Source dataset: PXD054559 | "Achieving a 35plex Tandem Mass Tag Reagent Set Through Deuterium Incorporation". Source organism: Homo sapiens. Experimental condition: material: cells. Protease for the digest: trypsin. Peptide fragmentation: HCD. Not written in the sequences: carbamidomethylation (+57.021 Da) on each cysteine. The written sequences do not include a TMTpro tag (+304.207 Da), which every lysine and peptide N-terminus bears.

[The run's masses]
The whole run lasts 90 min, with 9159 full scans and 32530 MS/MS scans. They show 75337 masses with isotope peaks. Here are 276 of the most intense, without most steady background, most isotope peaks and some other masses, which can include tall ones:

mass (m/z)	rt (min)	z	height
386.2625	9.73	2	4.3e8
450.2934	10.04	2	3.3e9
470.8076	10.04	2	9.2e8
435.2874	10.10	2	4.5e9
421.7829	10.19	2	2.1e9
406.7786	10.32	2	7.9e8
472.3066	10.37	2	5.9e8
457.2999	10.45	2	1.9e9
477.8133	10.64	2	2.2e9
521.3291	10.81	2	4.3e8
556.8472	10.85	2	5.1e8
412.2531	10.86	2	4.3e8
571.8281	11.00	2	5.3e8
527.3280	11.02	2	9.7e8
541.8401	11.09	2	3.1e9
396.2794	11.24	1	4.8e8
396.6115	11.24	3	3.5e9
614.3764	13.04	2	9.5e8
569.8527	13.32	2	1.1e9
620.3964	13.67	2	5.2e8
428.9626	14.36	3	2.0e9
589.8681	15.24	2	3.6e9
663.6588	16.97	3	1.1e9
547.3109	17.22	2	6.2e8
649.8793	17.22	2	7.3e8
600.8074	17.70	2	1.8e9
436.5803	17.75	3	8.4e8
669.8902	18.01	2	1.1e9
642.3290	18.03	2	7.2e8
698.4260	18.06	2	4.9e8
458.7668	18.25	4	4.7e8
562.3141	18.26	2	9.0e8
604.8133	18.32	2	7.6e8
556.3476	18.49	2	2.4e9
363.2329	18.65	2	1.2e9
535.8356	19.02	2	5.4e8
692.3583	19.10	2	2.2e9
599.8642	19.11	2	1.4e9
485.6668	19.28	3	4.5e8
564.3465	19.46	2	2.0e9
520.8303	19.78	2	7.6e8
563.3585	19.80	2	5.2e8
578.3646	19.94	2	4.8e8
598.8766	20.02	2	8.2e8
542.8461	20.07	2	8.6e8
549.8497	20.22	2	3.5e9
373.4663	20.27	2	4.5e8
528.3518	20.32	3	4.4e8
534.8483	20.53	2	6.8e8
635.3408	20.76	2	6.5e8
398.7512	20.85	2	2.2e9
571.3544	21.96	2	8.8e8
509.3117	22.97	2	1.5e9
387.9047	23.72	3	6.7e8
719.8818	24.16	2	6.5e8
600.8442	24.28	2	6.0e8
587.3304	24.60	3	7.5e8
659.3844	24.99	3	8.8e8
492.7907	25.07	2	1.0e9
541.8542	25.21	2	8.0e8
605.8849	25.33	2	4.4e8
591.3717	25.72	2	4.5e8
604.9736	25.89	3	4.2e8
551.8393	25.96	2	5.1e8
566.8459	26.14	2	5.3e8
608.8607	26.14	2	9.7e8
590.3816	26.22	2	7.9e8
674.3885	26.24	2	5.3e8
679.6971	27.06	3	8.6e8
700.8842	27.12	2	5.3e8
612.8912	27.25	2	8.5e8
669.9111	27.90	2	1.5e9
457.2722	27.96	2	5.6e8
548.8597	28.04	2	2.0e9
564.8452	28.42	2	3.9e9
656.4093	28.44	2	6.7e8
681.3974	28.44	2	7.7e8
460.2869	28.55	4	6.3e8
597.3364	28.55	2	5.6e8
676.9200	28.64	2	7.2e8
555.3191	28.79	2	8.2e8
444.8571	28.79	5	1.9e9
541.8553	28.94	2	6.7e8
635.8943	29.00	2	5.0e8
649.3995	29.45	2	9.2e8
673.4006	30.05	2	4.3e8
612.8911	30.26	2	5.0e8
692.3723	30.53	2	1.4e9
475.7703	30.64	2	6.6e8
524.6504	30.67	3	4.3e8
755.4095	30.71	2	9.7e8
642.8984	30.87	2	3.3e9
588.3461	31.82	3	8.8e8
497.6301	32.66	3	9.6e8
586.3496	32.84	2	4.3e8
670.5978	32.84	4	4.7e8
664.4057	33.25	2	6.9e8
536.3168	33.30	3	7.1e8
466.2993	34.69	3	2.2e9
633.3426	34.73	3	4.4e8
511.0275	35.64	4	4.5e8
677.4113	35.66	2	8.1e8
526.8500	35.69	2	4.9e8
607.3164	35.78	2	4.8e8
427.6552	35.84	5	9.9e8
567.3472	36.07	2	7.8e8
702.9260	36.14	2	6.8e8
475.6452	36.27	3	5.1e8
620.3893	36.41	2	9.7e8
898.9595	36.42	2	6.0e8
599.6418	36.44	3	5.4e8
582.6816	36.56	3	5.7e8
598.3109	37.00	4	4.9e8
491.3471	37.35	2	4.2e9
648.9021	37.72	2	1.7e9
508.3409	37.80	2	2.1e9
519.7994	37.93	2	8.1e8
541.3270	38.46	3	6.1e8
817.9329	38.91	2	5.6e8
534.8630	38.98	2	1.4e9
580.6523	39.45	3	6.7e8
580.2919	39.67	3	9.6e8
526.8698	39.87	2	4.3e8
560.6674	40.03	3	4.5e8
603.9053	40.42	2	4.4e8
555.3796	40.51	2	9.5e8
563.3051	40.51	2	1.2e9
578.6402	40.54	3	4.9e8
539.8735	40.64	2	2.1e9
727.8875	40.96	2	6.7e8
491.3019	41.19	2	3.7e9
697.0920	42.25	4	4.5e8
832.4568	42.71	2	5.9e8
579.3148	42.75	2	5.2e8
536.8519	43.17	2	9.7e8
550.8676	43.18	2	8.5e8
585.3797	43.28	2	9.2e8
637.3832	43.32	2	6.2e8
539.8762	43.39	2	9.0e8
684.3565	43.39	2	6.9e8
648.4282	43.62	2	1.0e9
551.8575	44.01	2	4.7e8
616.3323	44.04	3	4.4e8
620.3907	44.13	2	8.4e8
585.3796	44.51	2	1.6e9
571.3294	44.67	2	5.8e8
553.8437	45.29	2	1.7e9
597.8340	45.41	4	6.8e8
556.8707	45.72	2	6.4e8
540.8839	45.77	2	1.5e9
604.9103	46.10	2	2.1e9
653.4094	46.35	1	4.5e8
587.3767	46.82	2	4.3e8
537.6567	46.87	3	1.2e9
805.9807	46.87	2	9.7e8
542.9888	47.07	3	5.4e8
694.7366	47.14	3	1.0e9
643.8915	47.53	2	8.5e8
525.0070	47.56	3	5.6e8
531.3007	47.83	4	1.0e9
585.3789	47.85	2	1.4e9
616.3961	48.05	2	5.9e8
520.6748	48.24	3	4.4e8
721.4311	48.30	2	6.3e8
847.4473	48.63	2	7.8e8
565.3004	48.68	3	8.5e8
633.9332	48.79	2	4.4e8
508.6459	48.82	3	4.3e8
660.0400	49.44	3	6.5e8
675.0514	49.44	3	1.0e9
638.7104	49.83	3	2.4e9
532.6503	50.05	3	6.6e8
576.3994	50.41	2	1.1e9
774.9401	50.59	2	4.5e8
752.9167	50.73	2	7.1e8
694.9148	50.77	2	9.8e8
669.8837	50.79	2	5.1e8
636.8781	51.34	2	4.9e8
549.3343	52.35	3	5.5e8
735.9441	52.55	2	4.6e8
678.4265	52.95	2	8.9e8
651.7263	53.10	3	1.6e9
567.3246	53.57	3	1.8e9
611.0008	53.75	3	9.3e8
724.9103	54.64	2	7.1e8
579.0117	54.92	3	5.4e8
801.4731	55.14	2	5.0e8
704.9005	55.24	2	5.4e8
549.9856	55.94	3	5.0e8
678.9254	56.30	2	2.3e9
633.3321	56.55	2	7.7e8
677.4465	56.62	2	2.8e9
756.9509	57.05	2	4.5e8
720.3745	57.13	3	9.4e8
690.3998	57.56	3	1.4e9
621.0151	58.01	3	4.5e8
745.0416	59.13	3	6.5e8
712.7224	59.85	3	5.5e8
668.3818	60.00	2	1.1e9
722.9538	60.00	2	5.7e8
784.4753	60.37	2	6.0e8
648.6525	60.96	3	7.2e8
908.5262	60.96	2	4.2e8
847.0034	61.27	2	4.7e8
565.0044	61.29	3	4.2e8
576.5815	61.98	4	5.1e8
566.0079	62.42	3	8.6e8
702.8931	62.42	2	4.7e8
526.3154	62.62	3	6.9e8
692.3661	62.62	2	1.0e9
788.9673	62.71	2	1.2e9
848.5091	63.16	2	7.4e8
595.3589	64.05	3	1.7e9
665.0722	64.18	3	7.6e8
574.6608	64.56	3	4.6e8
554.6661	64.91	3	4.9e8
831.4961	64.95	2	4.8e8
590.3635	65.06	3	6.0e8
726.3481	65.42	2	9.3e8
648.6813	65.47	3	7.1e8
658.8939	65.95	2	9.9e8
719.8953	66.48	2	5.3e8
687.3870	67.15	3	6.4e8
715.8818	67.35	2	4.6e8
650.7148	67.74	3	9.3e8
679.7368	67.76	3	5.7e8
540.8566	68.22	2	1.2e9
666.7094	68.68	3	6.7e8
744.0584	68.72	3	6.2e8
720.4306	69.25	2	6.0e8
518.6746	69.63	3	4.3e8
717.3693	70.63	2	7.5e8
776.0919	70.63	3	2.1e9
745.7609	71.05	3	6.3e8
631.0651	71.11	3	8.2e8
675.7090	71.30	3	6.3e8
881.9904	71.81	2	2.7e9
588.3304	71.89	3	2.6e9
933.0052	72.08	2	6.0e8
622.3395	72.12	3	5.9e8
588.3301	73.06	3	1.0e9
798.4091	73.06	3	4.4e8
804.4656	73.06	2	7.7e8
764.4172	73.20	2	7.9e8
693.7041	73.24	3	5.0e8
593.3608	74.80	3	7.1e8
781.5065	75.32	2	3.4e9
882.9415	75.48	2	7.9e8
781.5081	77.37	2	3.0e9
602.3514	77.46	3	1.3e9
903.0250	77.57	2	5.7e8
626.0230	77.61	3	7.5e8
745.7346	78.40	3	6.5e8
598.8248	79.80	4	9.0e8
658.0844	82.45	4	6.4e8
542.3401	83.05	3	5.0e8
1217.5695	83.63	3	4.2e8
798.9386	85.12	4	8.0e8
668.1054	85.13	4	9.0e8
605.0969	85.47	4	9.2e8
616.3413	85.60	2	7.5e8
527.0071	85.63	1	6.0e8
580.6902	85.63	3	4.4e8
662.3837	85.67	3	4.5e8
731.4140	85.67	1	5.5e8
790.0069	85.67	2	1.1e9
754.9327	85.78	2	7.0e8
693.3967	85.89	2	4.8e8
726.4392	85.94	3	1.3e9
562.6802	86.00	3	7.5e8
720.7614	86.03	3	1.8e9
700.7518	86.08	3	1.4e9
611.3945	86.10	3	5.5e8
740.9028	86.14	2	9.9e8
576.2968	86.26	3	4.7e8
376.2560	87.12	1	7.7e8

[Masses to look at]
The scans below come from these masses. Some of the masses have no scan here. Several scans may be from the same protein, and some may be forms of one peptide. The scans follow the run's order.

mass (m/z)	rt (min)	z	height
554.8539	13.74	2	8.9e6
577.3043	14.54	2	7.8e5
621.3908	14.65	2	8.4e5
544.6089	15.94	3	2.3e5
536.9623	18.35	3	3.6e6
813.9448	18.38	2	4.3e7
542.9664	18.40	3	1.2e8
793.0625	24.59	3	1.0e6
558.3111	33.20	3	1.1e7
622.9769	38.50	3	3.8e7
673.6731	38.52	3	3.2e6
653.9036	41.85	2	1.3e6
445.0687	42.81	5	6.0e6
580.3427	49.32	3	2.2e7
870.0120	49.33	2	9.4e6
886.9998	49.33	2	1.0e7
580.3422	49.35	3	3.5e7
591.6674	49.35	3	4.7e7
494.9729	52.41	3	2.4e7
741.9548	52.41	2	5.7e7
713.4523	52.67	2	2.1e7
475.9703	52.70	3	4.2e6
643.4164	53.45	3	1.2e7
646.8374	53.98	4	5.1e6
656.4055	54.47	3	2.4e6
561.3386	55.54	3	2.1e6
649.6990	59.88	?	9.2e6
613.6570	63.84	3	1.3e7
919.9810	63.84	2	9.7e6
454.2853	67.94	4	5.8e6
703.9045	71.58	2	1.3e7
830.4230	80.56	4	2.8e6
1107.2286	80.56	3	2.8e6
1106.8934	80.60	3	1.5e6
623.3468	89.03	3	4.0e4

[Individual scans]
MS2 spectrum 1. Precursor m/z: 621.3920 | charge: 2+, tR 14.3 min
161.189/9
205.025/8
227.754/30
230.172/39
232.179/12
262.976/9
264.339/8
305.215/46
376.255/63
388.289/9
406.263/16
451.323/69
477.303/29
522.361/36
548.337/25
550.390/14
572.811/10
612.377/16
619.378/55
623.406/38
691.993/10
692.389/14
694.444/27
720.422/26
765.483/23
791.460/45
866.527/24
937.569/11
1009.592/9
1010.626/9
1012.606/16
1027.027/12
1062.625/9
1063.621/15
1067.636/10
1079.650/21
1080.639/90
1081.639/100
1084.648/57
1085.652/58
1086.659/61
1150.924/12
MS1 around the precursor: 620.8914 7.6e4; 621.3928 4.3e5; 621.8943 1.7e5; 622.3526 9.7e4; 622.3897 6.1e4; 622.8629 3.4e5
Fragment ions: 451.323 -> y1+, 522.361 -> y2+, 623.406 -> y3+, 694.444 -> y4+, 765.483 -> y5+, 866.527 -> y6+, 376.255 -> b1+, 477.303 -> b2+, 548.337 -> b3+, 619.378 -> b4+, 720.422 -> b5+, 791.460 -> b6+, 612.377 -> precursor-H2O++, 305.215 -> tag ion
Match: ATAATAK [firm, 99%]
From: Nucleolar MIF4G domain-containing protein 1 (NOM1, Q5C9Z4)

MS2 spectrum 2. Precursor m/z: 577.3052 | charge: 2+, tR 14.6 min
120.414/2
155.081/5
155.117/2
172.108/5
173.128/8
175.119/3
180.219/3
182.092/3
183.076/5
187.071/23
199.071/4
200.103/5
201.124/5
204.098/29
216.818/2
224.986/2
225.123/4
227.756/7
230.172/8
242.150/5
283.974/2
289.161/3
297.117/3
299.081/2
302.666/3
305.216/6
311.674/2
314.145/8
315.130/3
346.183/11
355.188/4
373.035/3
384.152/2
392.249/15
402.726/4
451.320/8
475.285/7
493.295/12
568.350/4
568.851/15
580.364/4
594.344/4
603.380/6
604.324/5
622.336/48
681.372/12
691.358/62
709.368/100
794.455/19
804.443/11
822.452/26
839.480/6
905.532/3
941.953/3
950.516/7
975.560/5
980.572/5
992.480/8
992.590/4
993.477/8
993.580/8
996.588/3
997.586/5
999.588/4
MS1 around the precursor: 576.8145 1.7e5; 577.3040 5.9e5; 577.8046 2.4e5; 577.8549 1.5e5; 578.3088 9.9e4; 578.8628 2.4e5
Fragment ions: 204.098 -> y2+, 392.249 -> b1+, 493.295 -> b2+, 622.336 -> b3+, 709.368 -> b4+, 822.452 -> b5+, 950.516 -> b6+, 187.071 -> y2-NH3+, 314.145 -> y3-H2O+, 315.130 -> y3-NH3+, 475.285 -> b2-H2O+, 604.324 -> b3-H2O+, 691.358 -> b4-H2O+, 804.443 -> b5-H2O+, 594.344 -> a3+, 681.372 -> a4+, 794.455 -> a5+, 172.108 -> internal QA-CO, 173.128 -> internal SL-CO, 200.103 -> internal QA, 201.124 -> internal SL, 242.150 -> internal LQ, 305.216 -> tag ion
Match: STESLQAN [firm, 99%]
From: Large ribosomal subunit protein eL13 (RPL13, P26373)

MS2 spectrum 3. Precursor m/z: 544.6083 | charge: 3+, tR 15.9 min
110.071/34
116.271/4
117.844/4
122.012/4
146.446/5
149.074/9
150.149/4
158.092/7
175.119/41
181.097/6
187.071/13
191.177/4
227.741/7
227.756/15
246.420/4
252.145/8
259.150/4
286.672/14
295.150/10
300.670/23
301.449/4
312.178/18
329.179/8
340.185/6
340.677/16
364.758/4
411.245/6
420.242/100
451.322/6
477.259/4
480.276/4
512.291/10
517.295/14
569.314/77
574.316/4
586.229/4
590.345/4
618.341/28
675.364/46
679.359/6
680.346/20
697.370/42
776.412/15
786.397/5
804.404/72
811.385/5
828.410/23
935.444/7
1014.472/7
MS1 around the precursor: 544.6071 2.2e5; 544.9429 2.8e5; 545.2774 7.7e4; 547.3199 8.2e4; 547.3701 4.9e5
Fragment ions: 175.119 -> y1+, 312.178 -> y2+, 411.245 -> y3+, 512.291 -> y4+, 569.314 -> y5+, 697.370 -> y6+, 828.410 -> y7+, 1014.472 -> y9+, 420.242 -> b1+, 517.295 -> b2+, 618.341 -> b3+, 675.364 -> b4+, 804.404 -> b5+, 935.444 -> b6+, 158.092 -> y1-NH3+, 295.150 -> y2-NH3+, 679.359 -> y6-H2O+, 680.346 -> y6-NH3+, 340.185 -> y6-H2O++, 340.677 -> y6-NH3++, 811.385 -> y7-NH3+, 786.397 -> b5-H2O+, 590.345 -> a3+, 776.412 -> a5+, 187.071 -> internal GE, 110.071 -> imm. H
Match: DPTGEMQGTVHR [firm, 99%]
From: Homologous recombination OB-fold protein (HROB, Q8N3J3)

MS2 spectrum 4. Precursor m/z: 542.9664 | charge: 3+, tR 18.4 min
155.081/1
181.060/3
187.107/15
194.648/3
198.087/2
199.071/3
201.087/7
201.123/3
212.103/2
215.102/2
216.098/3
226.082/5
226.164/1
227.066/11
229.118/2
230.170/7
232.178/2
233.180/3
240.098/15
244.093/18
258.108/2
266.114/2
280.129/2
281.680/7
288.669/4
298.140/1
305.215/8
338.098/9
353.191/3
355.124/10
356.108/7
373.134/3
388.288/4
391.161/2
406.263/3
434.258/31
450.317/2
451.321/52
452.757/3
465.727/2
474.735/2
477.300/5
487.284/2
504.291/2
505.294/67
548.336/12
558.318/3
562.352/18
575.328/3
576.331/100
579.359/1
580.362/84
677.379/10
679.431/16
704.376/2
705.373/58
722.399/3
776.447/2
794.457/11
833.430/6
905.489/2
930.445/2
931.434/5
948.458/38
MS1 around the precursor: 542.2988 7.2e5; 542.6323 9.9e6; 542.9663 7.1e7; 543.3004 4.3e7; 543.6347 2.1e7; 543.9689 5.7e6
Fragment ions: 451.321 -> y1+, 226.164 -> y1++, 580.362 -> y2+, 679.431 -> y3+, 794.457 -> y4+, 434.258 -> b1+, 505.294 -> b2+, 576.331 -> b3+, 705.373 -> b4+, 833.430 -> b5+, 948.458 -> b6+, 562.352 -> y2-H2O+, 281.680 -> y2-H2O++, 776.447 -> y4-H2O+, 905.489 -> y5-NH3+, 452.757 -> y5-H2O++, 487.284 -> b2-H2O+, 558.318 -> b3-H2O+, 930.445 -> b6-H2O+, 931.434 -> b6-NH3+, 406.263 -> a1+, 477.300 -> a2+, 548.336 -> a3+, 677.379 -> a4+, 187.107 -> internal DV-CO, 201.087 -> internal AE, 201.123 -> internal VE-CO, 215.102 -> internal DV, 216.098 -> internal QD-CO, 229.118 -> internal VE, 240.098 -> internal EQ-H2O, 244.093 -> internal QD, 258.108 -> internal EQ, 355.124 -> internal EQD-H2O, 373.134 -> internal EQD, 305.215 -> tag ion
Match: EAAEQDVEK [firm, 99%]
From: Large ribosomal subunit protein eL13 (RPL13, P26373)

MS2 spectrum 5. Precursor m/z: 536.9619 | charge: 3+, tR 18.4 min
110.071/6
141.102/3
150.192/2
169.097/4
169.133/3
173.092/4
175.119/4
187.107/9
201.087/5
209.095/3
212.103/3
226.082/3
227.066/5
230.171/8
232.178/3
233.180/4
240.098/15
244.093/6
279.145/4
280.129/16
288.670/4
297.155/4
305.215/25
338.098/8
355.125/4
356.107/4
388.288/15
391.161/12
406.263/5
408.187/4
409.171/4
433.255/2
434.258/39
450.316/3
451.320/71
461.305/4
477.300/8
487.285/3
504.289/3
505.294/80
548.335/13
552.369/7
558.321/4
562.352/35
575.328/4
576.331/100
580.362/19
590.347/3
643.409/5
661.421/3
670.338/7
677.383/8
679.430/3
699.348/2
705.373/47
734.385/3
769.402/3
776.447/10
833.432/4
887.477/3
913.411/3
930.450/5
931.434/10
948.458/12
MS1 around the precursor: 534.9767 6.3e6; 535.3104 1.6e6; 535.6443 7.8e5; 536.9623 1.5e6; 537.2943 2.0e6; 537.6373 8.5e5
Compared with scan 4, this peptide measures about 18.01 Da lighter. Shared peaks include that scan's b1+, b2+, b3+, b4+, b5+, b6+ and y1+. Moved by the same mass: scan 4's y2+ to 562.352, y3+ to 661.421, y4+ to 776.447.
Fragment ions: 451.320 -> y1+, 562.352 -> y2+, 661.421 -> y3+, 776.447 -> y4+, 434.258 -> b1+, 505.294 -> b2+, 576.331 -> b3+, 705.373 -> b4+, 833.432 -> b5+, 948.458 -> b6+, 643.409 -> y3-H2O+, 887.477 -> y5-NH3+, 487.285 -> b2-H2O+, 558.321 -> b3-H2O+, 930.450 -> b6-H2O+, 931.434 -> b6-NH3+, 406.263 -> a1+, 477.300 -> a2+, 548.335 -> a3+, 677.383 -> a4+, 173.092 -> internal AE-CO, 201.087 -> internal AE, 244.093 -> internal QD, 305.215 -> tag ion
Match: EAAEQDVE[Dehydrated]K [tentative, 60%]; alternatively EAAEQD[Dehydrated]VEK [speculative, 20%]
Too few site-determining ions to place the modification firmly.
From: Large ribosomal subunit protein eL13 (RPL13, P26373)

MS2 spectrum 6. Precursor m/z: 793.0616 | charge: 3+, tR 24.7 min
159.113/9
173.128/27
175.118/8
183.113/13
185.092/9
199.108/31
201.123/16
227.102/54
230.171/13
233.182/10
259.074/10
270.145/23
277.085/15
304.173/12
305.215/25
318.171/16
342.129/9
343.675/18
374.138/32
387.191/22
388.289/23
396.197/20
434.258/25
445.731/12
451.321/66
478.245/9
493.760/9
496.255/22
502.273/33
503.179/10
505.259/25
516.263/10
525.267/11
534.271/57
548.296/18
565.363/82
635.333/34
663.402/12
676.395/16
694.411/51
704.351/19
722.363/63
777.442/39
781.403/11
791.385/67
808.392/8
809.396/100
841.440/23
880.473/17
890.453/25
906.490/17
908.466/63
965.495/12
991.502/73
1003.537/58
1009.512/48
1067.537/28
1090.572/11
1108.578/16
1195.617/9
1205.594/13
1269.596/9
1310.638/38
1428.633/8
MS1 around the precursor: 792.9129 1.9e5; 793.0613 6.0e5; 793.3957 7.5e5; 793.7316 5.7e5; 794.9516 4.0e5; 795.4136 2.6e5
Fragment ions: 451.321 -> y1+, 565.363 -> y2+, 694.411 -> y3+, 841.440 -> y4+, 1067.537 -> y6+, 534.271 -> y6++, 1269.596 -> y8+, 434.258 -> b1+, 548.296 -> b2+, 635.333 -> b3+, 722.363 -> b4+, 809.396 -> b5+, 908.466 -> b6+, 1009.512 -> b7+, 1108.578 -> b8+, 1195.617 -> b9+, 1310.638 -> b10+, 676.395 -> y3-H2O+, 777.442 -> y4-CH4SO+, 906.490 -> y5-CH4SO+, 1003.537 -> y6-CH4SO+, 502.273 -> y6-CH4SO++, 525.267 -> y6-H2O++, 1205.594 -> y8-CH4SO+, 704.351 -> b4-H2O+, 791.385 -> b5-H2O+, 890.453 -> b6-H2O+, 991.502 -> b7-H2O+, 1090.572 -> b8-H2O+, 781.403 -> a5+, 880.473 -> a6+, 173.128 -> internal VT-CO, 183.113 -> internal VT-H2O, 199.108 -> internal PE-CO, 201.123 -> internal VT, 227.102 -> internal PE, 259.074 -> internal EM[Oxidation]-H2O, 277.085 -> internal EM[Oxidation], 342.129 -> internal DPE, 374.138 -> internal PEM[Oxidation], 503.179 -> internal PEM[Oxidation]E, 305.215 -> tag ion
Match: ENSSSVTVSDPEM[Oxidation]ENK [firm, 99%]
From: UBAP1-MVB12-associated (UMA)-domain containing protein 1 (UMAD1, C9J7I0)

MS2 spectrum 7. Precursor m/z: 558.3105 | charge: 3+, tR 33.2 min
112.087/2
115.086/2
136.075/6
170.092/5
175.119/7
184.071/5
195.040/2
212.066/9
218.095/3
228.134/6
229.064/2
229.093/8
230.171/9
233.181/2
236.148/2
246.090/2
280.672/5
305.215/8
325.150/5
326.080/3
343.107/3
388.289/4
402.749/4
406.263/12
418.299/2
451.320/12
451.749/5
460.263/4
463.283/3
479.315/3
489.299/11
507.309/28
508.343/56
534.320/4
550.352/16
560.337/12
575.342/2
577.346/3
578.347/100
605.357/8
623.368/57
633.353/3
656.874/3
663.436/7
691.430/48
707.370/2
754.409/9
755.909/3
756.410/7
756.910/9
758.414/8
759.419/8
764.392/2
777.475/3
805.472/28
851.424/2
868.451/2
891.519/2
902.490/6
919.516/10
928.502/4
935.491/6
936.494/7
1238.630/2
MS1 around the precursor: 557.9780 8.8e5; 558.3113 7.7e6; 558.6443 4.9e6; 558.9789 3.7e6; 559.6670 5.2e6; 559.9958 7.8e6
Fragment ions: 451.320 -> y1+, 508.343 -> y2+, 623.368 -> y3+, 754.409 -> y4+, 868.451 -> y5+, 406.263 -> b1+, 507.309 -> b2+, 578.347 -> b3+, 691.430 -> b4+, 805.472 -> b5+, 919.516 -> b6+, 605.357 -> y3-H2O+, 851.424 -> y5-NH3+, 489.299 -> b2-H2O+, 560.337 -> b3-H2O+, 902.490 -> b6-NH3+, 479.315 -> a2+, 550.352 -> a3+, 663.436 -> a4+, 777.475 -> a5+, 891.519 -> a6+, 218.095 -> internal NM-CO, 228.134 -> internal LN, 229.093 -> internal NN, 246.090 -> internal NM, 305.215 -> tag ion
Match: TTALNNMDGK [firm, 99%]
From: Lysine-specific demethylase RSBN1L (RSBN1L, Q6PCB5)

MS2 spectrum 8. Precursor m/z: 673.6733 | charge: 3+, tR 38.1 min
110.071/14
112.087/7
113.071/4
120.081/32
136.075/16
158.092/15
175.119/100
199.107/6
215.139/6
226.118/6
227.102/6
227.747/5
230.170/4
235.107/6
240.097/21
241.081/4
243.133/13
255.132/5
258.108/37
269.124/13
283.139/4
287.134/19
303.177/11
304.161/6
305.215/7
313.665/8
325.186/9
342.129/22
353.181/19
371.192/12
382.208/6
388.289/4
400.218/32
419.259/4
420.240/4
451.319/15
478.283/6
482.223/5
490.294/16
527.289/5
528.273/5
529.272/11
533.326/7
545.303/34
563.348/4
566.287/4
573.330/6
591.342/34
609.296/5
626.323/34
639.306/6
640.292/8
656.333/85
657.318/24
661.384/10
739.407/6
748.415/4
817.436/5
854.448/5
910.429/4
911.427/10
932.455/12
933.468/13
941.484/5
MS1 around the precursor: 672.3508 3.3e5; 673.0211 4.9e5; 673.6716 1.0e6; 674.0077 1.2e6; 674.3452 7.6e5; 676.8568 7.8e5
Fragment ions: 175.119 -> y1+, 303.177 -> y2+, 529.272 -> y4+, 626.323 -> y5+, 313.665 -> y5++, 739.407 -> y6+, 419.259 -> b2+, 490.294 -> b3+, 591.342 -> b4+, 817.436 -> b6+, 932.455 -> b7+, 158.092 -> y1-NH3+, 609.296 -> y5-NH3+, 573.330 -> b4-H2O+, 563.348 -> a4+, 325.186 -> internal NLP, 342.129 -> internal PED, 112.087 -> imm. R-NH3, 120.081 -> imm. F, 305.215 -> tag ion
Match: GGATPEDFSNLPPEQR [firm, 99%]
From: a variant or close relative of Formin-binding protein 1 (FNBP1, Q96RU3)

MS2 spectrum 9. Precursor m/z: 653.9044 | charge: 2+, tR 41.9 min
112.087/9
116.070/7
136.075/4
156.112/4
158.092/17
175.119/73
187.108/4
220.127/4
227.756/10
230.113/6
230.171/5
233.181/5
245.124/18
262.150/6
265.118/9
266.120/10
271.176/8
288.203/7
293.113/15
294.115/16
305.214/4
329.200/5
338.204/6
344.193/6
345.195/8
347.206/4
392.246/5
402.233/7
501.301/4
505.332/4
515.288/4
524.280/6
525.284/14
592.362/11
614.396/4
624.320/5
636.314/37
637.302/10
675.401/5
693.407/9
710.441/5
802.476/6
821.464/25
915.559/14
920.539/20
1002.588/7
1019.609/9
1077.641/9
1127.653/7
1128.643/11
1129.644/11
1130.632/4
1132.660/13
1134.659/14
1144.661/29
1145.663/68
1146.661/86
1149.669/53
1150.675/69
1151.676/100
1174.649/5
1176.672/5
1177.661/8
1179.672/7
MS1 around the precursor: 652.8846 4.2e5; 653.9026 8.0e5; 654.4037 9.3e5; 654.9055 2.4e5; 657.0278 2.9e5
Fragment ions: 175.119 -> y1+, 288.203 -> y2+, 614.396 -> y5+, 802.476 -> y7+, 915.559 -> y8+, 392.246 -> b1+, 505.332 -> b2+, 592.362 -> b3+, 693.407 -> b4+, 821.464 -> b5+, 920.539 -> b6+, 1019.609 -> b7+, 158.092 -> y1-NH3+, 271.176 -> y2-NH3+, 675.401 -> b4-H2O+, 1002.588 -> b7-NH3+, 112.087 -> imm. R-NH3, 305.214 -> tag ion
Match: SLSTQVVLR [firm, 99%]
From: SNF-related serine/threonine-protein kinase (SNRK, Q9NRH2)

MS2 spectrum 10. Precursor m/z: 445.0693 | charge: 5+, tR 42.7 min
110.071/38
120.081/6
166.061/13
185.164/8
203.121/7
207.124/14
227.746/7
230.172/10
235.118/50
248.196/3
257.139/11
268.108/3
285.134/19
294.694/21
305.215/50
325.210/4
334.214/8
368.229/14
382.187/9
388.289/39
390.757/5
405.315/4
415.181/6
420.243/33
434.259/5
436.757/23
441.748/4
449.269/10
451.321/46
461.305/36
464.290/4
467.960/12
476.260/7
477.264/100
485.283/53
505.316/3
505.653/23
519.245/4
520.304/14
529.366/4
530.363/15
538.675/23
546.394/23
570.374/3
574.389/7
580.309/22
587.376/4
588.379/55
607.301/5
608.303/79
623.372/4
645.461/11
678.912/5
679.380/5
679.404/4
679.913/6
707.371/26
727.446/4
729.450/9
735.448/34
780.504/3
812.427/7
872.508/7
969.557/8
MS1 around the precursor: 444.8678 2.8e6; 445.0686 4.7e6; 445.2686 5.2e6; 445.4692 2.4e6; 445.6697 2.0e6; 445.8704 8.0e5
Fragment ions: 451.321 -> y1+, 588.379 -> y2+, 294.694 -> y2++, 735.448 -> y3+, 368.229 -> y3++, 872.508 -> y4+, 436.757 -> y4++, 969.557 -> y5+, 485.283 -> y5++, 467.960 -> y6+++, 505.653 -> y7+++, 538.675 -> y8+++, 420.243 -> b1+, 477.264 -> b2+, 608.303 -> b3+, 707.371 -> b4+, 449.269 -> a2+, 580.309 -> a3+, 679.380 -> a4+, 207.124 -> internal PH-CO, 235.118 -> internal PH, 257.139 -> internal HF-CO, 285.134 -> internal HF, 382.187 -> internal PHF, 519.245 -> internal PHFH, 530.363 -> internal KP, 546.394 -> internal LK, 645.461 -> internal VLK, 780.504 -> internal LKPH, 110.071 -> imm. H, 120.081 -> imm. F, 305.215 -> tag ion
Match: N[Deamidated]GMVLKPHFHK [firm, 99%]
From: Large ribosomal subunit protein eL13 (RPL13, P26373)

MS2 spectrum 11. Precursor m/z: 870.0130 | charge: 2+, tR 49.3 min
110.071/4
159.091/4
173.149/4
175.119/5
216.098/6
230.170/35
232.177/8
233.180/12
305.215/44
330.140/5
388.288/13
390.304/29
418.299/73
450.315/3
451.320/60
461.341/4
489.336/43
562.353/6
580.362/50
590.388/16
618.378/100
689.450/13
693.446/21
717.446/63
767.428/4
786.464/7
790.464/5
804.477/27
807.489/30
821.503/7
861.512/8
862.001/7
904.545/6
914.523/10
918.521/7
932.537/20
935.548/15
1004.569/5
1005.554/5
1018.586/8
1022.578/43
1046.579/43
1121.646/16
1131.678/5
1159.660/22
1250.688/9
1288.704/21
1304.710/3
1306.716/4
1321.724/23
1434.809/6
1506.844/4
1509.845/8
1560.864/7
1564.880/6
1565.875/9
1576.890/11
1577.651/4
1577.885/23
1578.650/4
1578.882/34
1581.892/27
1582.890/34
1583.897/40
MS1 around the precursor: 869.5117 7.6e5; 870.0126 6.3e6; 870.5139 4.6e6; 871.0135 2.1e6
Fragment ions: 451.320 -> y1+, 580.362 -> y2+, 693.446 -> y3+, 807.489 -> y4+, 935.548 -> y5+, 1022.578 -> y6+, 1121.646 -> y7+, 1250.688 -> y8+, 1321.724 -> y9+, 418.299 -> b1+, 489.336 -> b2+, 618.378 -> b3+, 717.446 -> b4+, 804.477 -> b5+, 932.537 -> b6+, 1046.579 -> b7+, 1159.660 -> b8+, 1288.704 -> b9+, 562.353 -> y2-H2O+, 790.464 -> y4-NH3+, 918.521 -> y5-NH3+, 1004.569 -> y6-H2O+, 1005.554 -> y6-NH3+, 1304.710 -> y9-NH3+, 786.464 -> b5-H2O+, 914.523 -> b6-H2O+, 390.304 -> a1+, 461.341 -> a2+, 590.388 -> a3+, 689.450 -> a4+, 904.545 -> a6+, 1018.586 -> a7+, 216.098 -> internal SQ, 330.140 -> internal SQN, 305.215 -> tag ion
Match: LAEVSQNIEK [firm, 99%]
From: Formin-binding protein 1 (FNBP1, Q96RU3)

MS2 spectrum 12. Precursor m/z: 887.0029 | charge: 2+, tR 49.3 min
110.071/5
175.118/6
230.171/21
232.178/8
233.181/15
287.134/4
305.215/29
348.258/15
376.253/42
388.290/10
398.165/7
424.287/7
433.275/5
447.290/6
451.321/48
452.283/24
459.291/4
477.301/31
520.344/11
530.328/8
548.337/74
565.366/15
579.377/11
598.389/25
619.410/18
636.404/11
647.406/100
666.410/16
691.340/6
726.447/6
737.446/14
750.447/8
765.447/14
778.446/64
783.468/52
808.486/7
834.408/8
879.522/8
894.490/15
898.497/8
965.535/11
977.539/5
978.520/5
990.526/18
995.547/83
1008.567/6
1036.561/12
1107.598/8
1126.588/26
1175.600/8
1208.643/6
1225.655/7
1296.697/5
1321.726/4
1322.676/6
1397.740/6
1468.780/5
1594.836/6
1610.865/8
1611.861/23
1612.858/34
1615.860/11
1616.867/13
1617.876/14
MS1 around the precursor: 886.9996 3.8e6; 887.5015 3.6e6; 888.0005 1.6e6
Fragment ions: 451.321 -> y1+, 579.377 -> y3+, 666.410 -> y4+, 737.446 -> y5+, 808.486 -> y6+, 879.522 -> y7+, 1008.567 -> y8+, 1208.643 -> y10+, 1321.726 -> y11+, 452.283 -> b1+, 565.366 -> b2+, 636.404 -> b3+, 765.447 -> b4+, 894.490 -> b5+, 965.535 -> b6+, 1036.561 -> b7+, 1107.598 -> b8+, 1322.676 -> b11+, 424.287 -> a1+, 287.134 -> internal AASG, 305.215 -> tag ion
Match: FIAEEAAASGAK [firm, 99%]
From: Inositol monophosphatase 2 (IMPA2, O14732)
Likely also present: ATAVMPDGQFK (2+, m/z 887.00): 477.301 -> b2+, 548.337 -> b3+, 598.389 -> y2+, 647.406 -> b4+, 726.447 -> y3+, 778.446 -> b5+, 783.468 -> y4+, 898.497 -> y5+, 990.526 -> b7+, 995.547 -> y6+, 1126.588 -> y7+, 1175.600 -> b9+, 1225.655 -> y8+, 1296.697 -> y9+, 1397.740 -> y10+

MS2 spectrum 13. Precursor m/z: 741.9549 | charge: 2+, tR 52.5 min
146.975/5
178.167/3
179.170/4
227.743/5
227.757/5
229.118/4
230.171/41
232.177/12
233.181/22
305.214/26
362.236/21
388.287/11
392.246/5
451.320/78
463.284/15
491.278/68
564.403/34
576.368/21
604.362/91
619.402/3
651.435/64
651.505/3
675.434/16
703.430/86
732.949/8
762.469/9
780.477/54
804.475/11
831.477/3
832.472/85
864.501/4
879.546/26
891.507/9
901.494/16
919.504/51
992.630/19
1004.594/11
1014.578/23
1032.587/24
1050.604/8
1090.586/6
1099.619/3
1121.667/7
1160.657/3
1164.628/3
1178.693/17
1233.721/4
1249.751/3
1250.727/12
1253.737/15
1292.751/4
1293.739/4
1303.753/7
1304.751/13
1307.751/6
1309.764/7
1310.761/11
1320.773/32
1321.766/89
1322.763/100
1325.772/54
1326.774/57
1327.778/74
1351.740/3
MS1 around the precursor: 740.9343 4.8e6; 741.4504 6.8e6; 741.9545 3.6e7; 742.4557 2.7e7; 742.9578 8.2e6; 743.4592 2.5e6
Fragment ions: 451.320 -> y1+, 564.403 -> y2+, 651.435 -> y3+, 780.477 -> y4+, 879.546 -> y5+, 992.630 -> y6+, 1121.667 -> y7+, 362.236 -> b1+, 491.278 -> b2+, 604.362 -> b3+, 703.430 -> b4+, 832.472 -> b5+, 919.504 -> b6+, 1032.587 -> b7+, 762.469 -> y4-H2O+, 901.494 -> b6-H2O+, 1014.578 -> b7-H2O+, 463.284 -> a2+, 576.368 -> a3+, 675.434 -> a4+, 804.475 -> a5+, 891.507 -> a6+, 1004.594 -> a7+, 732.949 -> precursor-H2O++, 229.118 -> internal VE, 305.214 -> tag ion
Match: GELVESLK [firm, 99%]
From: SNF-related serine/threonine-protein kinase (SNRK, Q9NRH2) (or a close relative)

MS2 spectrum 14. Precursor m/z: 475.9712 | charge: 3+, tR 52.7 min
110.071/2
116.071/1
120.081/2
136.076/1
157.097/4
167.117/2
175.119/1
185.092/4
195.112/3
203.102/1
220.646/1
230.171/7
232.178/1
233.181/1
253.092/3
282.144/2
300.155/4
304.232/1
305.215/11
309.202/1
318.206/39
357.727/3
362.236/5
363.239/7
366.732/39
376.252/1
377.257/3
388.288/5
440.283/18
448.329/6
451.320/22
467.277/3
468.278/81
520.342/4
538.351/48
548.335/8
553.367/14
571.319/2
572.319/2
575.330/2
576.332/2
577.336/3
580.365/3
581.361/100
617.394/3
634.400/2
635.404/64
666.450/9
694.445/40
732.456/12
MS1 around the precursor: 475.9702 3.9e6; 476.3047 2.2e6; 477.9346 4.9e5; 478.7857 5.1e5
Fragment ions: 451.320 -> y1+, 538.351 -> y2+, 635.404 -> y3+, 318.206 -> y3++, 732.456 -> y4+, 366.732 -> y4++, 468.278 -> b1+, 581.361 -> b2+, 694.445 -> b3+, 520.342 -> y2-H2O+, 617.394 -> y3-H2O+, 309.202 -> y3-H2O++, 357.727 -> y4-H2O++, 440.283 -> a1+, 553.367 -> a2+, 666.450 -> a3+, 157.097 -> internal PS-CO, 167.117 -> internal PP-CO, 185.092 -> internal PS, 195.112 -> internal PP, 282.144 -> internal PPS, 136.076 -> imm. Y, 305.215 -> tag ion
Match: YLLPPSK [firm, 98%]
From: tRNA (34-2'-O)-methyltransferase regulator WDR6 (WDR6, Q9NNW5)

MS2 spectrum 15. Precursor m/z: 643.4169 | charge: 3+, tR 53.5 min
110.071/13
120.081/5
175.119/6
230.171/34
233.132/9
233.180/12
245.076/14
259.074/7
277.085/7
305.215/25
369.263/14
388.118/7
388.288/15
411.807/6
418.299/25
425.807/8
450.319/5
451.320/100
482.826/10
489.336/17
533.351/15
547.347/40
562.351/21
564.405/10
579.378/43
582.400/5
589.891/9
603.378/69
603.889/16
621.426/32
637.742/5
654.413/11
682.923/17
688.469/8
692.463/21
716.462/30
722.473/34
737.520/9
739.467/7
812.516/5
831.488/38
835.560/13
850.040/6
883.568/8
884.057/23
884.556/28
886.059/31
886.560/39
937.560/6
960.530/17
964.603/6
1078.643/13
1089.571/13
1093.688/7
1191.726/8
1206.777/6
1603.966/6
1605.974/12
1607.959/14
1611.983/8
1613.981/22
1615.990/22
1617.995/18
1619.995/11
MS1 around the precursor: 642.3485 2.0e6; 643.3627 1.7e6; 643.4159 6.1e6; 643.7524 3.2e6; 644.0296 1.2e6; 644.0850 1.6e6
Fragment ions: 451.320 -> y1+, 564.405 -> y2+, 621.426 -> y3+, 722.473 -> y4+, 835.560 -> y5+, 964.603 -> y6+, 1078.643 -> y7+, 1191.726 -> y8+, 737.520 -> b1+, 369.263 -> b1++, 425.807 -> b2++, 482.826 -> b3++, 1093.688 -> b4+, 547.347 -> b4++, 1206.777 -> b5+, 603.889 -> b5++, 654.413 -> b6++, 682.923 -> b7++, 739.467 -> b8++, 637.742 -> precursor-NH3+++, 305.215 -> tag ion
Match: KINELTGIK [firm, 99%]
From: 26S proteasome regulatory subunit 7 (PSMC2, P35998)
Likely also present: LANIDEEM[Oxidation]LQK (3+, m/z 643.36): 489.336 -> b2+, 579.378 -> y2+, 603.378 -> b3+, 692.463 -> y3+, 716.462 -> b4+, 831.488 -> b5+, 960.530 -> b6+, 1089.571 -> b7+

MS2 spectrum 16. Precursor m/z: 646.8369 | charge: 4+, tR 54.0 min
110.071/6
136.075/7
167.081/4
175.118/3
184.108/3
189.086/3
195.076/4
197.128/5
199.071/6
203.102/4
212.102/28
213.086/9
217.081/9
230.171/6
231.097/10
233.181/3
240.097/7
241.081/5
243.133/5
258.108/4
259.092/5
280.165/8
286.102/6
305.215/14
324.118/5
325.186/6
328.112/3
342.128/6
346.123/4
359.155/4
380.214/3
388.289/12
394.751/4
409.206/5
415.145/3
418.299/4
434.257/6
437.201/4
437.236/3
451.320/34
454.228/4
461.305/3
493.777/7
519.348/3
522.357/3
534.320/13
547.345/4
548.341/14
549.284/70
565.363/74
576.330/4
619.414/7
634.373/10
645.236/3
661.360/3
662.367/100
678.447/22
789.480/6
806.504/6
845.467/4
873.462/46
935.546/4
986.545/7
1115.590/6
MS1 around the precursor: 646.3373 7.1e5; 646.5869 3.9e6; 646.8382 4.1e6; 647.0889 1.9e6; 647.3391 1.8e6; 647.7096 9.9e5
Fragment ions: 451.320 -> y1+, 565.363 -> y2+, 678.447 -> y3+, 806.504 -> y4+, 935.546 -> y5+, 434.257 -> b1+, 549.284 -> b2+, 662.367 -> b3+, 873.462 -> b5+, 986.545 -> b6+, 1115.590 -> b7+, 548.341 -> y2-NH3+, 789.480 -> y4-NH3+, 634.373 -> a3+, 845.467 -> a5+, 184.108 -> internal PN-CO, 189.086 -> internal ES-CO, 199.071 -> internal ES-H2O, 203.102 -> internal ET-CO, 212.102 -> internal PN, 213.086 -> internal ET-H2O, 217.081 -> internal ES, 231.097 -> internal ET, 240.097 -> internal EQ-H2O, 241.081 -> internal EE-H2O, 243.133 -> internal LE, 258.108 -> internal EQ, 259.092 -> internal EE, 325.186 -> internal LPN, 328.112 -> internal SEE-H2O, 346.123 -> internal SEE, 359.155 -> internal TEQ, 454.228 -> internal PNLE, 305.215 -> tag ion
Match: EDLPNLESSEETEQINK with an M+1 precursor [firm, 99%]
From: Vacuolar protein sorting-associated protein 35 (VPS35, Q96QK1)

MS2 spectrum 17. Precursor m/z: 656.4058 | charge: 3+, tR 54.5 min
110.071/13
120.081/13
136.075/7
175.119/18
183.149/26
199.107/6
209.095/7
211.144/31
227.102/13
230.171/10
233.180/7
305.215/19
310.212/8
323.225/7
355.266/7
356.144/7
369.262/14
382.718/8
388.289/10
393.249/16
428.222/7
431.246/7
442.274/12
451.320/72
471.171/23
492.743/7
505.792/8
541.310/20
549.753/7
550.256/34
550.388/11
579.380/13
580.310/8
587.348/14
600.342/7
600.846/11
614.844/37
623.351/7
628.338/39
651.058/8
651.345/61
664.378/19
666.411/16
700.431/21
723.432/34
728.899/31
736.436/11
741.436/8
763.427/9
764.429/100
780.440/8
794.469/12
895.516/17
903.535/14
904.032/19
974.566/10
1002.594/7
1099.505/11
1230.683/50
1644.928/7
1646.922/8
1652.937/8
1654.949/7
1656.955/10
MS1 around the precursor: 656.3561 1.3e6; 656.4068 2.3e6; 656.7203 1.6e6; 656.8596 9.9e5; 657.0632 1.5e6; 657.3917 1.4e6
Fragment ions: 175.119 -> y1+, 1002.594 -> y9+, 1230.683 -> y11+, 369.262 -> b1++, 741.436 -> b8++, 305.215 -> tag ion
Match: KPMSLSTQVVLR [good, 90%]
From: SNF-related serine/threonine-protein kinase (SNRK, Q9NRH2)
Likely also present: M[Oxidation]AGAIPLVTAGSQK (3+, m/z 656.72): 451.320 -> y1+, 579.380 -> y2+, 580.310 -> b3+, 651.345 -> b4+, 666.411 -> y3+, 723.432 -> y4+, 764.429 -> b5+, 794.469 -> y5+, 895.516 -> y6+, 974.566 -> b7+

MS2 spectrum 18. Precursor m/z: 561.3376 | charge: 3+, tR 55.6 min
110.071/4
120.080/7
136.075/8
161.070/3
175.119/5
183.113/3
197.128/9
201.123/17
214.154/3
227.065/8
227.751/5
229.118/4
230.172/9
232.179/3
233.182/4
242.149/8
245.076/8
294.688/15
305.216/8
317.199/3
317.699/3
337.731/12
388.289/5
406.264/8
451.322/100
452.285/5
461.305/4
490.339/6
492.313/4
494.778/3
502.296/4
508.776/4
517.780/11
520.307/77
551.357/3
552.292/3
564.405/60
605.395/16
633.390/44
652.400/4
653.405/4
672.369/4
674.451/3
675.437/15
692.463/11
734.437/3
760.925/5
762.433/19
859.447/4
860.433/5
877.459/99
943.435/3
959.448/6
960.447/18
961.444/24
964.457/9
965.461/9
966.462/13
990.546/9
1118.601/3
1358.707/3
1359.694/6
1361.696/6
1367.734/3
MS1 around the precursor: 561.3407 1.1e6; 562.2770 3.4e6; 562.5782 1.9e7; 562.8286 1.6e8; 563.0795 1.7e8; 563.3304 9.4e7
Fragment ions: 451.322 -> y1+, 564.405 -> y2+, 692.463 -> y3+, 406.264 -> b1+, 520.307 -> b2+, 633.390 -> b3+, 762.433 -> b4+, 877.459 -> b5+, 990.546 -> b6+, 1118.601 -> b7+, 674.451 -> y3-H2O+, 675.437 -> y3-NH3+, 502.296 -> b2-H2O+, 859.447 -> b5-H2O+, 860.433 -> b5-NH3+, 492.313 -> a2+, 605.395 -> a3+, 734.437 -> a4+, 201.123 -> internal DL-CO, 214.154 -> internal LQ-CO, 227.065 -> internal ED-H2O, 229.118 -> internal DL, 242.149 -> internal LQ, 245.076 -> internal ED, 305.216 -> tag ion
Match: TNIEDLQIK [firm, 99%]
From: Lysine-specific demethylase RSBN1L (RSBN1L, Q6PCB5)

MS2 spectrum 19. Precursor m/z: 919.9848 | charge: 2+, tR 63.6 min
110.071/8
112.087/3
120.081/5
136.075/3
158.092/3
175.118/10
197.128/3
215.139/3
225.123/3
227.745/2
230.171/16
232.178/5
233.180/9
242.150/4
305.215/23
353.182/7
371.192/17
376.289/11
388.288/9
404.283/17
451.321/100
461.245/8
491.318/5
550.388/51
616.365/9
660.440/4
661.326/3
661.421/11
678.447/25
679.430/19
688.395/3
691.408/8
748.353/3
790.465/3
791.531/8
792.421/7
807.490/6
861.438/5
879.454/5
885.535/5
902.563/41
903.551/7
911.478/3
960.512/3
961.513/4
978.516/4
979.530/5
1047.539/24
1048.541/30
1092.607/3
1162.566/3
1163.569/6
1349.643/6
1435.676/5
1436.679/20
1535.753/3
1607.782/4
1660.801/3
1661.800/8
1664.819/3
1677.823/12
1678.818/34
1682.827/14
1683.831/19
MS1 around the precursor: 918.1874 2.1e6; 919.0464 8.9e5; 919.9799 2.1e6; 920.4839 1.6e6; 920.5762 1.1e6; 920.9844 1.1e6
Fragment ions: 175.118 -> y1+, 461.245 -> y4+, 661.326 -> y6+, 748.353 -> y7+, 861.438 -> y8+, 960.512 -> y9+, 1047.539 -> y10+, 1162.566 -> y11+, 1435.676 -> y13+, 404.283 -> b1+, 491.318 -> b2+, 792.421 -> b4+, 879.454 -> b5+, 978.516 -> b6+, 1664.819 -> b13+, 158.092 -> y1-NH3+, 376.289 -> a1+, 911.478 -> precursor-NH3++, 112.087 -> imm. R-NH3, 305.215 -> tag ion, 1048.541 -> y10+ M+1
Match: VSWDSVLSAEQTGR [firm, 99%]
From: Nucleolar MIF4G domain-containing protein 1 (NOM1, Q5C9Z4)

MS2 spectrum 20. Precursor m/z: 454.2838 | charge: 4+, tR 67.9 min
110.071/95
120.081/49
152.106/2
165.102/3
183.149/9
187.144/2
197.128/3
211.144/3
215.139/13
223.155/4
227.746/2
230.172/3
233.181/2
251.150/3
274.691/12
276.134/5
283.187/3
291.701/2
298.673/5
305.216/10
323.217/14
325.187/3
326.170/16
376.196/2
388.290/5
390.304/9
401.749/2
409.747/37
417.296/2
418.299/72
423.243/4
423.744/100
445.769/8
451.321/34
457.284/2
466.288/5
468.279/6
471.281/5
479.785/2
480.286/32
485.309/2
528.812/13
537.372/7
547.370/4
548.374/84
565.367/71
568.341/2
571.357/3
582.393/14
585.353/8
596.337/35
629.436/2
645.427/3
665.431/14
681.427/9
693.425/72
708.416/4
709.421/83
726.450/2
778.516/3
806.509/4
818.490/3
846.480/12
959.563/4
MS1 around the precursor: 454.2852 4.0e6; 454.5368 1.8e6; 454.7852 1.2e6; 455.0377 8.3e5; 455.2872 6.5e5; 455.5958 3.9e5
Fragment ions: 451.321 -> y1+, 548.374 -> y2+, 274.691 -> y2++, 645.427 -> y3+, 323.217 -> y3++, 468.279 -> b1+, 596.337 -> b2+, 709.421 -> b3+, 846.480 -> b4+, 423.744 -> b4++, 959.563 -> b5+, 480.286 -> b5++, 528.812 -> b6++, 585.353 -> b7++, 471.281 -> b5-H2O++, 568.341 -> a2+, 681.427 -> a3+, 818.490 -> a4+, 183.149 -> internal IP-CO, 211.144 -> internal IP, 223.155 -> internal IH-CO, 251.150 -> internal IH, 110.071 -> imm. H, 305.216 -> tag ion
Match: YQIHIPLPPK [firm, 99%]
From: 26S proteasome regulatory subunit 7 (PSMC2, P35998)

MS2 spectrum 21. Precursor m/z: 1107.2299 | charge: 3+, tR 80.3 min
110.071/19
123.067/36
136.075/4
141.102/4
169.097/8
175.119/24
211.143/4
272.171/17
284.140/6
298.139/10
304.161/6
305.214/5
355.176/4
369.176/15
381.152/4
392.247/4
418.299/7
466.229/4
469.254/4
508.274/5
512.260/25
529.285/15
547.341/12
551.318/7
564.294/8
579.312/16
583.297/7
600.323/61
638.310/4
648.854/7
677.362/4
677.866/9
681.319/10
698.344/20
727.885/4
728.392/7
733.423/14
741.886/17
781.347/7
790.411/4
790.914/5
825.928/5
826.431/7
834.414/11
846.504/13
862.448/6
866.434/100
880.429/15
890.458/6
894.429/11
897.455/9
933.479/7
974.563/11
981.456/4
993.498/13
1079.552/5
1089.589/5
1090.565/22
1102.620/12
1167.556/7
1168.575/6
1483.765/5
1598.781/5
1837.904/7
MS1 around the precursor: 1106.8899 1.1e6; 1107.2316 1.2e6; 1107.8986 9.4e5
Fragment ions: 175.119 -> y1+, 304.161 -> y2+, 698.344 -> y6+, 866.434 -> y8+, 981.456 -> y9+, 1167.556 -> y11+, 418.299 -> b1+, 547.341 -> b2+, 733.423 -> b3+, 846.504 -> b4+, 974.563 -> b5+, 1102.620 -> b6+, 648.854 -> b8++, 677.362 -> b9++, 741.886 -> b10++, 790.411 -> b11++, 825.928 -> b12++, 681.319 -> y6-NH3+, 141.102 -> internal PA-CO, 169.097 -> internal PA, 298.139 -> internal EPA, 369.176 -> internal EPAA, 381.152 -> internal HGGE, 110.071 -> imm. H, 136.075 -> imm. Y, 305.214 -> tag ion, 677.866 -> b9++ M+1, 790.914 -> b11++ M+1, 826.431 -> b12++ M+1
Match: LEWLQQHGGEPAAGPYLSVDPAPPAEER with an M+1 precursor [firm, 99%]
From: Deoxyhypusine hydroxylase (DOHH, Q9BU89)

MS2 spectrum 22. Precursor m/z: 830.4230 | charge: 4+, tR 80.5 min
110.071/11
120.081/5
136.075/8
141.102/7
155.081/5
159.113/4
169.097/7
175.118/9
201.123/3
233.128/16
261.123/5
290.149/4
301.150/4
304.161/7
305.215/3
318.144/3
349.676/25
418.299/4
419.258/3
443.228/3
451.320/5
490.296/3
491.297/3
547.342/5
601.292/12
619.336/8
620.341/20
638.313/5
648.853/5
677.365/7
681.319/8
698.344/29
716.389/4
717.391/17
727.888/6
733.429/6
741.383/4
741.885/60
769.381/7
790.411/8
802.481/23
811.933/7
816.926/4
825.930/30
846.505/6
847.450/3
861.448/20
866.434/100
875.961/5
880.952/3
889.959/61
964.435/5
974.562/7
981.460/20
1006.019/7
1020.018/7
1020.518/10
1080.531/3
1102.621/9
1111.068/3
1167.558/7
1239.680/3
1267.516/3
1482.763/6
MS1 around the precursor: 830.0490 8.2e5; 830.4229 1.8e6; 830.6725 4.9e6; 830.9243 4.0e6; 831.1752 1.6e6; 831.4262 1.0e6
Fragment ions: 175.118 -> y1+, 304.161 -> y2+, 601.292 -> y5+, 301.150 -> y5++, 698.344 -> y6+, 349.676 -> y6++, 769.381 -> y7+, 866.434 -> y8+, 981.460 -> y9+, 1080.531 -> y10+, 1167.558 -> y11+, 418.299 -> b1+, 547.342 -> b2+, 846.505 -> b4+, 974.562 -> b5+, 1102.621 -> b6+, 1239.680 -> b7+, 620.341 -> b7++, 648.853 -> b8++, 677.365 -> b9++, 1482.763 -> b10+, 741.885 -> b10++, 790.411 -> b11++, 825.930 -> b12++, 861.448 -> b13++, 889.959 -> b14++, 1020.018 -> b16++, 681.319 -> y6-NH3+, 964.435 -> y9-NH3+, 816.926 -> b12-H2O++, 880.952 -> b14-H2O++, 1111.068 -> b18-H2O++, 141.102 -> internal PA-CO, 155.081 -> internal GP, 169.097 -> internal PA, 201.123 -> internal LS, 233.128 -> internal PY-CO, 261.123 -> internal PY, 318.144 -> internal GPY, 110.071 -> imm. H, 136.075 -> imm. Y, 305.215 -> tag ion, 1020.518 -> b16++ M+1
Match: LEWLQQHGGEPAAGPYLSVDPAPPAEER [firm, 99%]
From: Deoxyhypusine hydroxylase (DOHH, Q9BU89)

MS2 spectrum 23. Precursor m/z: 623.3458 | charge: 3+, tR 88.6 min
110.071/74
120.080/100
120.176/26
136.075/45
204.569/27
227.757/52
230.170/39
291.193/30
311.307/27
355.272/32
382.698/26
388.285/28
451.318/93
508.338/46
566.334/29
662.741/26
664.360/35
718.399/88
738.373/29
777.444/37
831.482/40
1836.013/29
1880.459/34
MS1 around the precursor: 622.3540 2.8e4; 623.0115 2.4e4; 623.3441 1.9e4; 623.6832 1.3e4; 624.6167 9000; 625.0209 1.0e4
Fragment ions: -
Match: no reliable match

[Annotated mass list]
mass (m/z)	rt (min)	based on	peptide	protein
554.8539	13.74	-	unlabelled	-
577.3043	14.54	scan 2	STESLQAN	RPL13
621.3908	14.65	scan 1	ATAATAK	NOM1
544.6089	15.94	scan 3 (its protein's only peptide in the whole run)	DPTGEMQGTVHR	HROB (rests on one peptide)
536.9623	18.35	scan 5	EAAEQDVE[Dehydrated]K (site uncertain)	RPL13
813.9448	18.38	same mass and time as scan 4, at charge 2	EAAEQDVEK	RPL13
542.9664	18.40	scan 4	EAAEQDVEK	RPL13
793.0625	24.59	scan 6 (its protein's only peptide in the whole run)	ENSSSVTVSDPEM[Oxidation]ENK	UMAD1 (rests on one peptide)
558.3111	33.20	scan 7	TTALNNMDGK	RSBN1L
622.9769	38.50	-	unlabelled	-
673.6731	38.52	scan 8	GGATPEDFSNLPPEQR	a variant or close relative of FNBP1
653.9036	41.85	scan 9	SLSTQVVLR	SNRK
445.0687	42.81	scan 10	N[Deamidated]GMVLKPHFHK	RPL13
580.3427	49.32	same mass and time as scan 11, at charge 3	LAEVSQNIEK	FNBP1
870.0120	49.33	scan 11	LAEVSQNIEK	FNBP1
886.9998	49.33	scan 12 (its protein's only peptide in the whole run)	FIAEEAAASGAK	IMPA2 (rests on one peptide)
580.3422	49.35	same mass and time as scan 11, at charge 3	LAEVSQNIEK	FNBP1
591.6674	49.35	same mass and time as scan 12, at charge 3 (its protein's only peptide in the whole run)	FIAEEAAASGAK	IMPA2 (rests on one peptide)
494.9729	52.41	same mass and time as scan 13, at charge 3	GELVESLK	SNRK (or a close relative)
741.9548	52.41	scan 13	GELVESLK	SNRK (or a close relative)
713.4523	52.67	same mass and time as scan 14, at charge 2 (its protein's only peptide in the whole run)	YLLPPSK	WDR6 (rests on one peptide)
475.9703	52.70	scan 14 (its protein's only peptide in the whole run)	YLLPPSK	WDR6 (rests on one peptide)
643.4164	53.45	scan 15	KINELTGIK	PSMC2
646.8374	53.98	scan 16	EDLPNLESSEETEQINK with an M+1 precursor	VPS35
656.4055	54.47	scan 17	KPMSLSTQVVLR	SNRK
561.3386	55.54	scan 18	TNIEDLQIK	RSBN1L
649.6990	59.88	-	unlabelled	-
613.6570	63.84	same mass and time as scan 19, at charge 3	VSWDSVLSAEQTGR	NOM1
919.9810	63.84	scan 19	VSWDSVLSAEQTGR	NOM1
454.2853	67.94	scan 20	YQIHIPLPPK	PSMC2
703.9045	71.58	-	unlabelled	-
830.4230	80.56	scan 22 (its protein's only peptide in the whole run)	LEWLQQHGGEPAAGPYLSVDPAPPAEER	DOHH (rests on one peptide)
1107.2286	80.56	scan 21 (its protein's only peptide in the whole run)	LEWLQQHGGEPAAGPYLSVDPAPPAEER with an M+1 precursor	DOHH (rests on one peptide)
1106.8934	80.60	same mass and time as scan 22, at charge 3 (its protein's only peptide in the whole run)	LEWLQQHGGEPAAGPYLSVDPAPPAEER	DOHH (rests on one peptide)
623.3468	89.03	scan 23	unlabelled	-

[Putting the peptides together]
- Scans 1 and 19: 2 peptides of Nucleolar MIF4G domain-containing protein 1 (NOM1, Q5C9Z4). These scans cover residues 153-159 and 595-608 of its 860 residues.
- Scans 2, 4, 5 and 10: 3 peptides of Large ribosomal subunit protein eL13 (RPL13, P26373). These scans cover residues 6-16, 106-113 and 201-209 of its 211 residues.
- Scans 7 and 18: 2 peptides of Lysine-specific demethylase RSBN1L (RSBN1L, Q6PCB5). These scans cover residues 242-250 and 775-784 of its 846 residues.
- Scans 8 and 11: 2 peptides of Formin-binding protein 1 (FNBP1, Q96RU3) or of its close relatives.
- Scans 9, 13 and 17: 3 peptides of SNF-related serine/threonine-protein kinase (SNRK, Q9NRH2). These scans cover residues 457-468 and 641-648 of its 765 residues. 1 of the peptides could also come from a close relative.
- Scans 15 and 20: 2 peptides of 26S proteasome regulatory subunit 7 (PSMC2, P35998). These scans cover residues 58-66 and 147-156 of its 433 residues.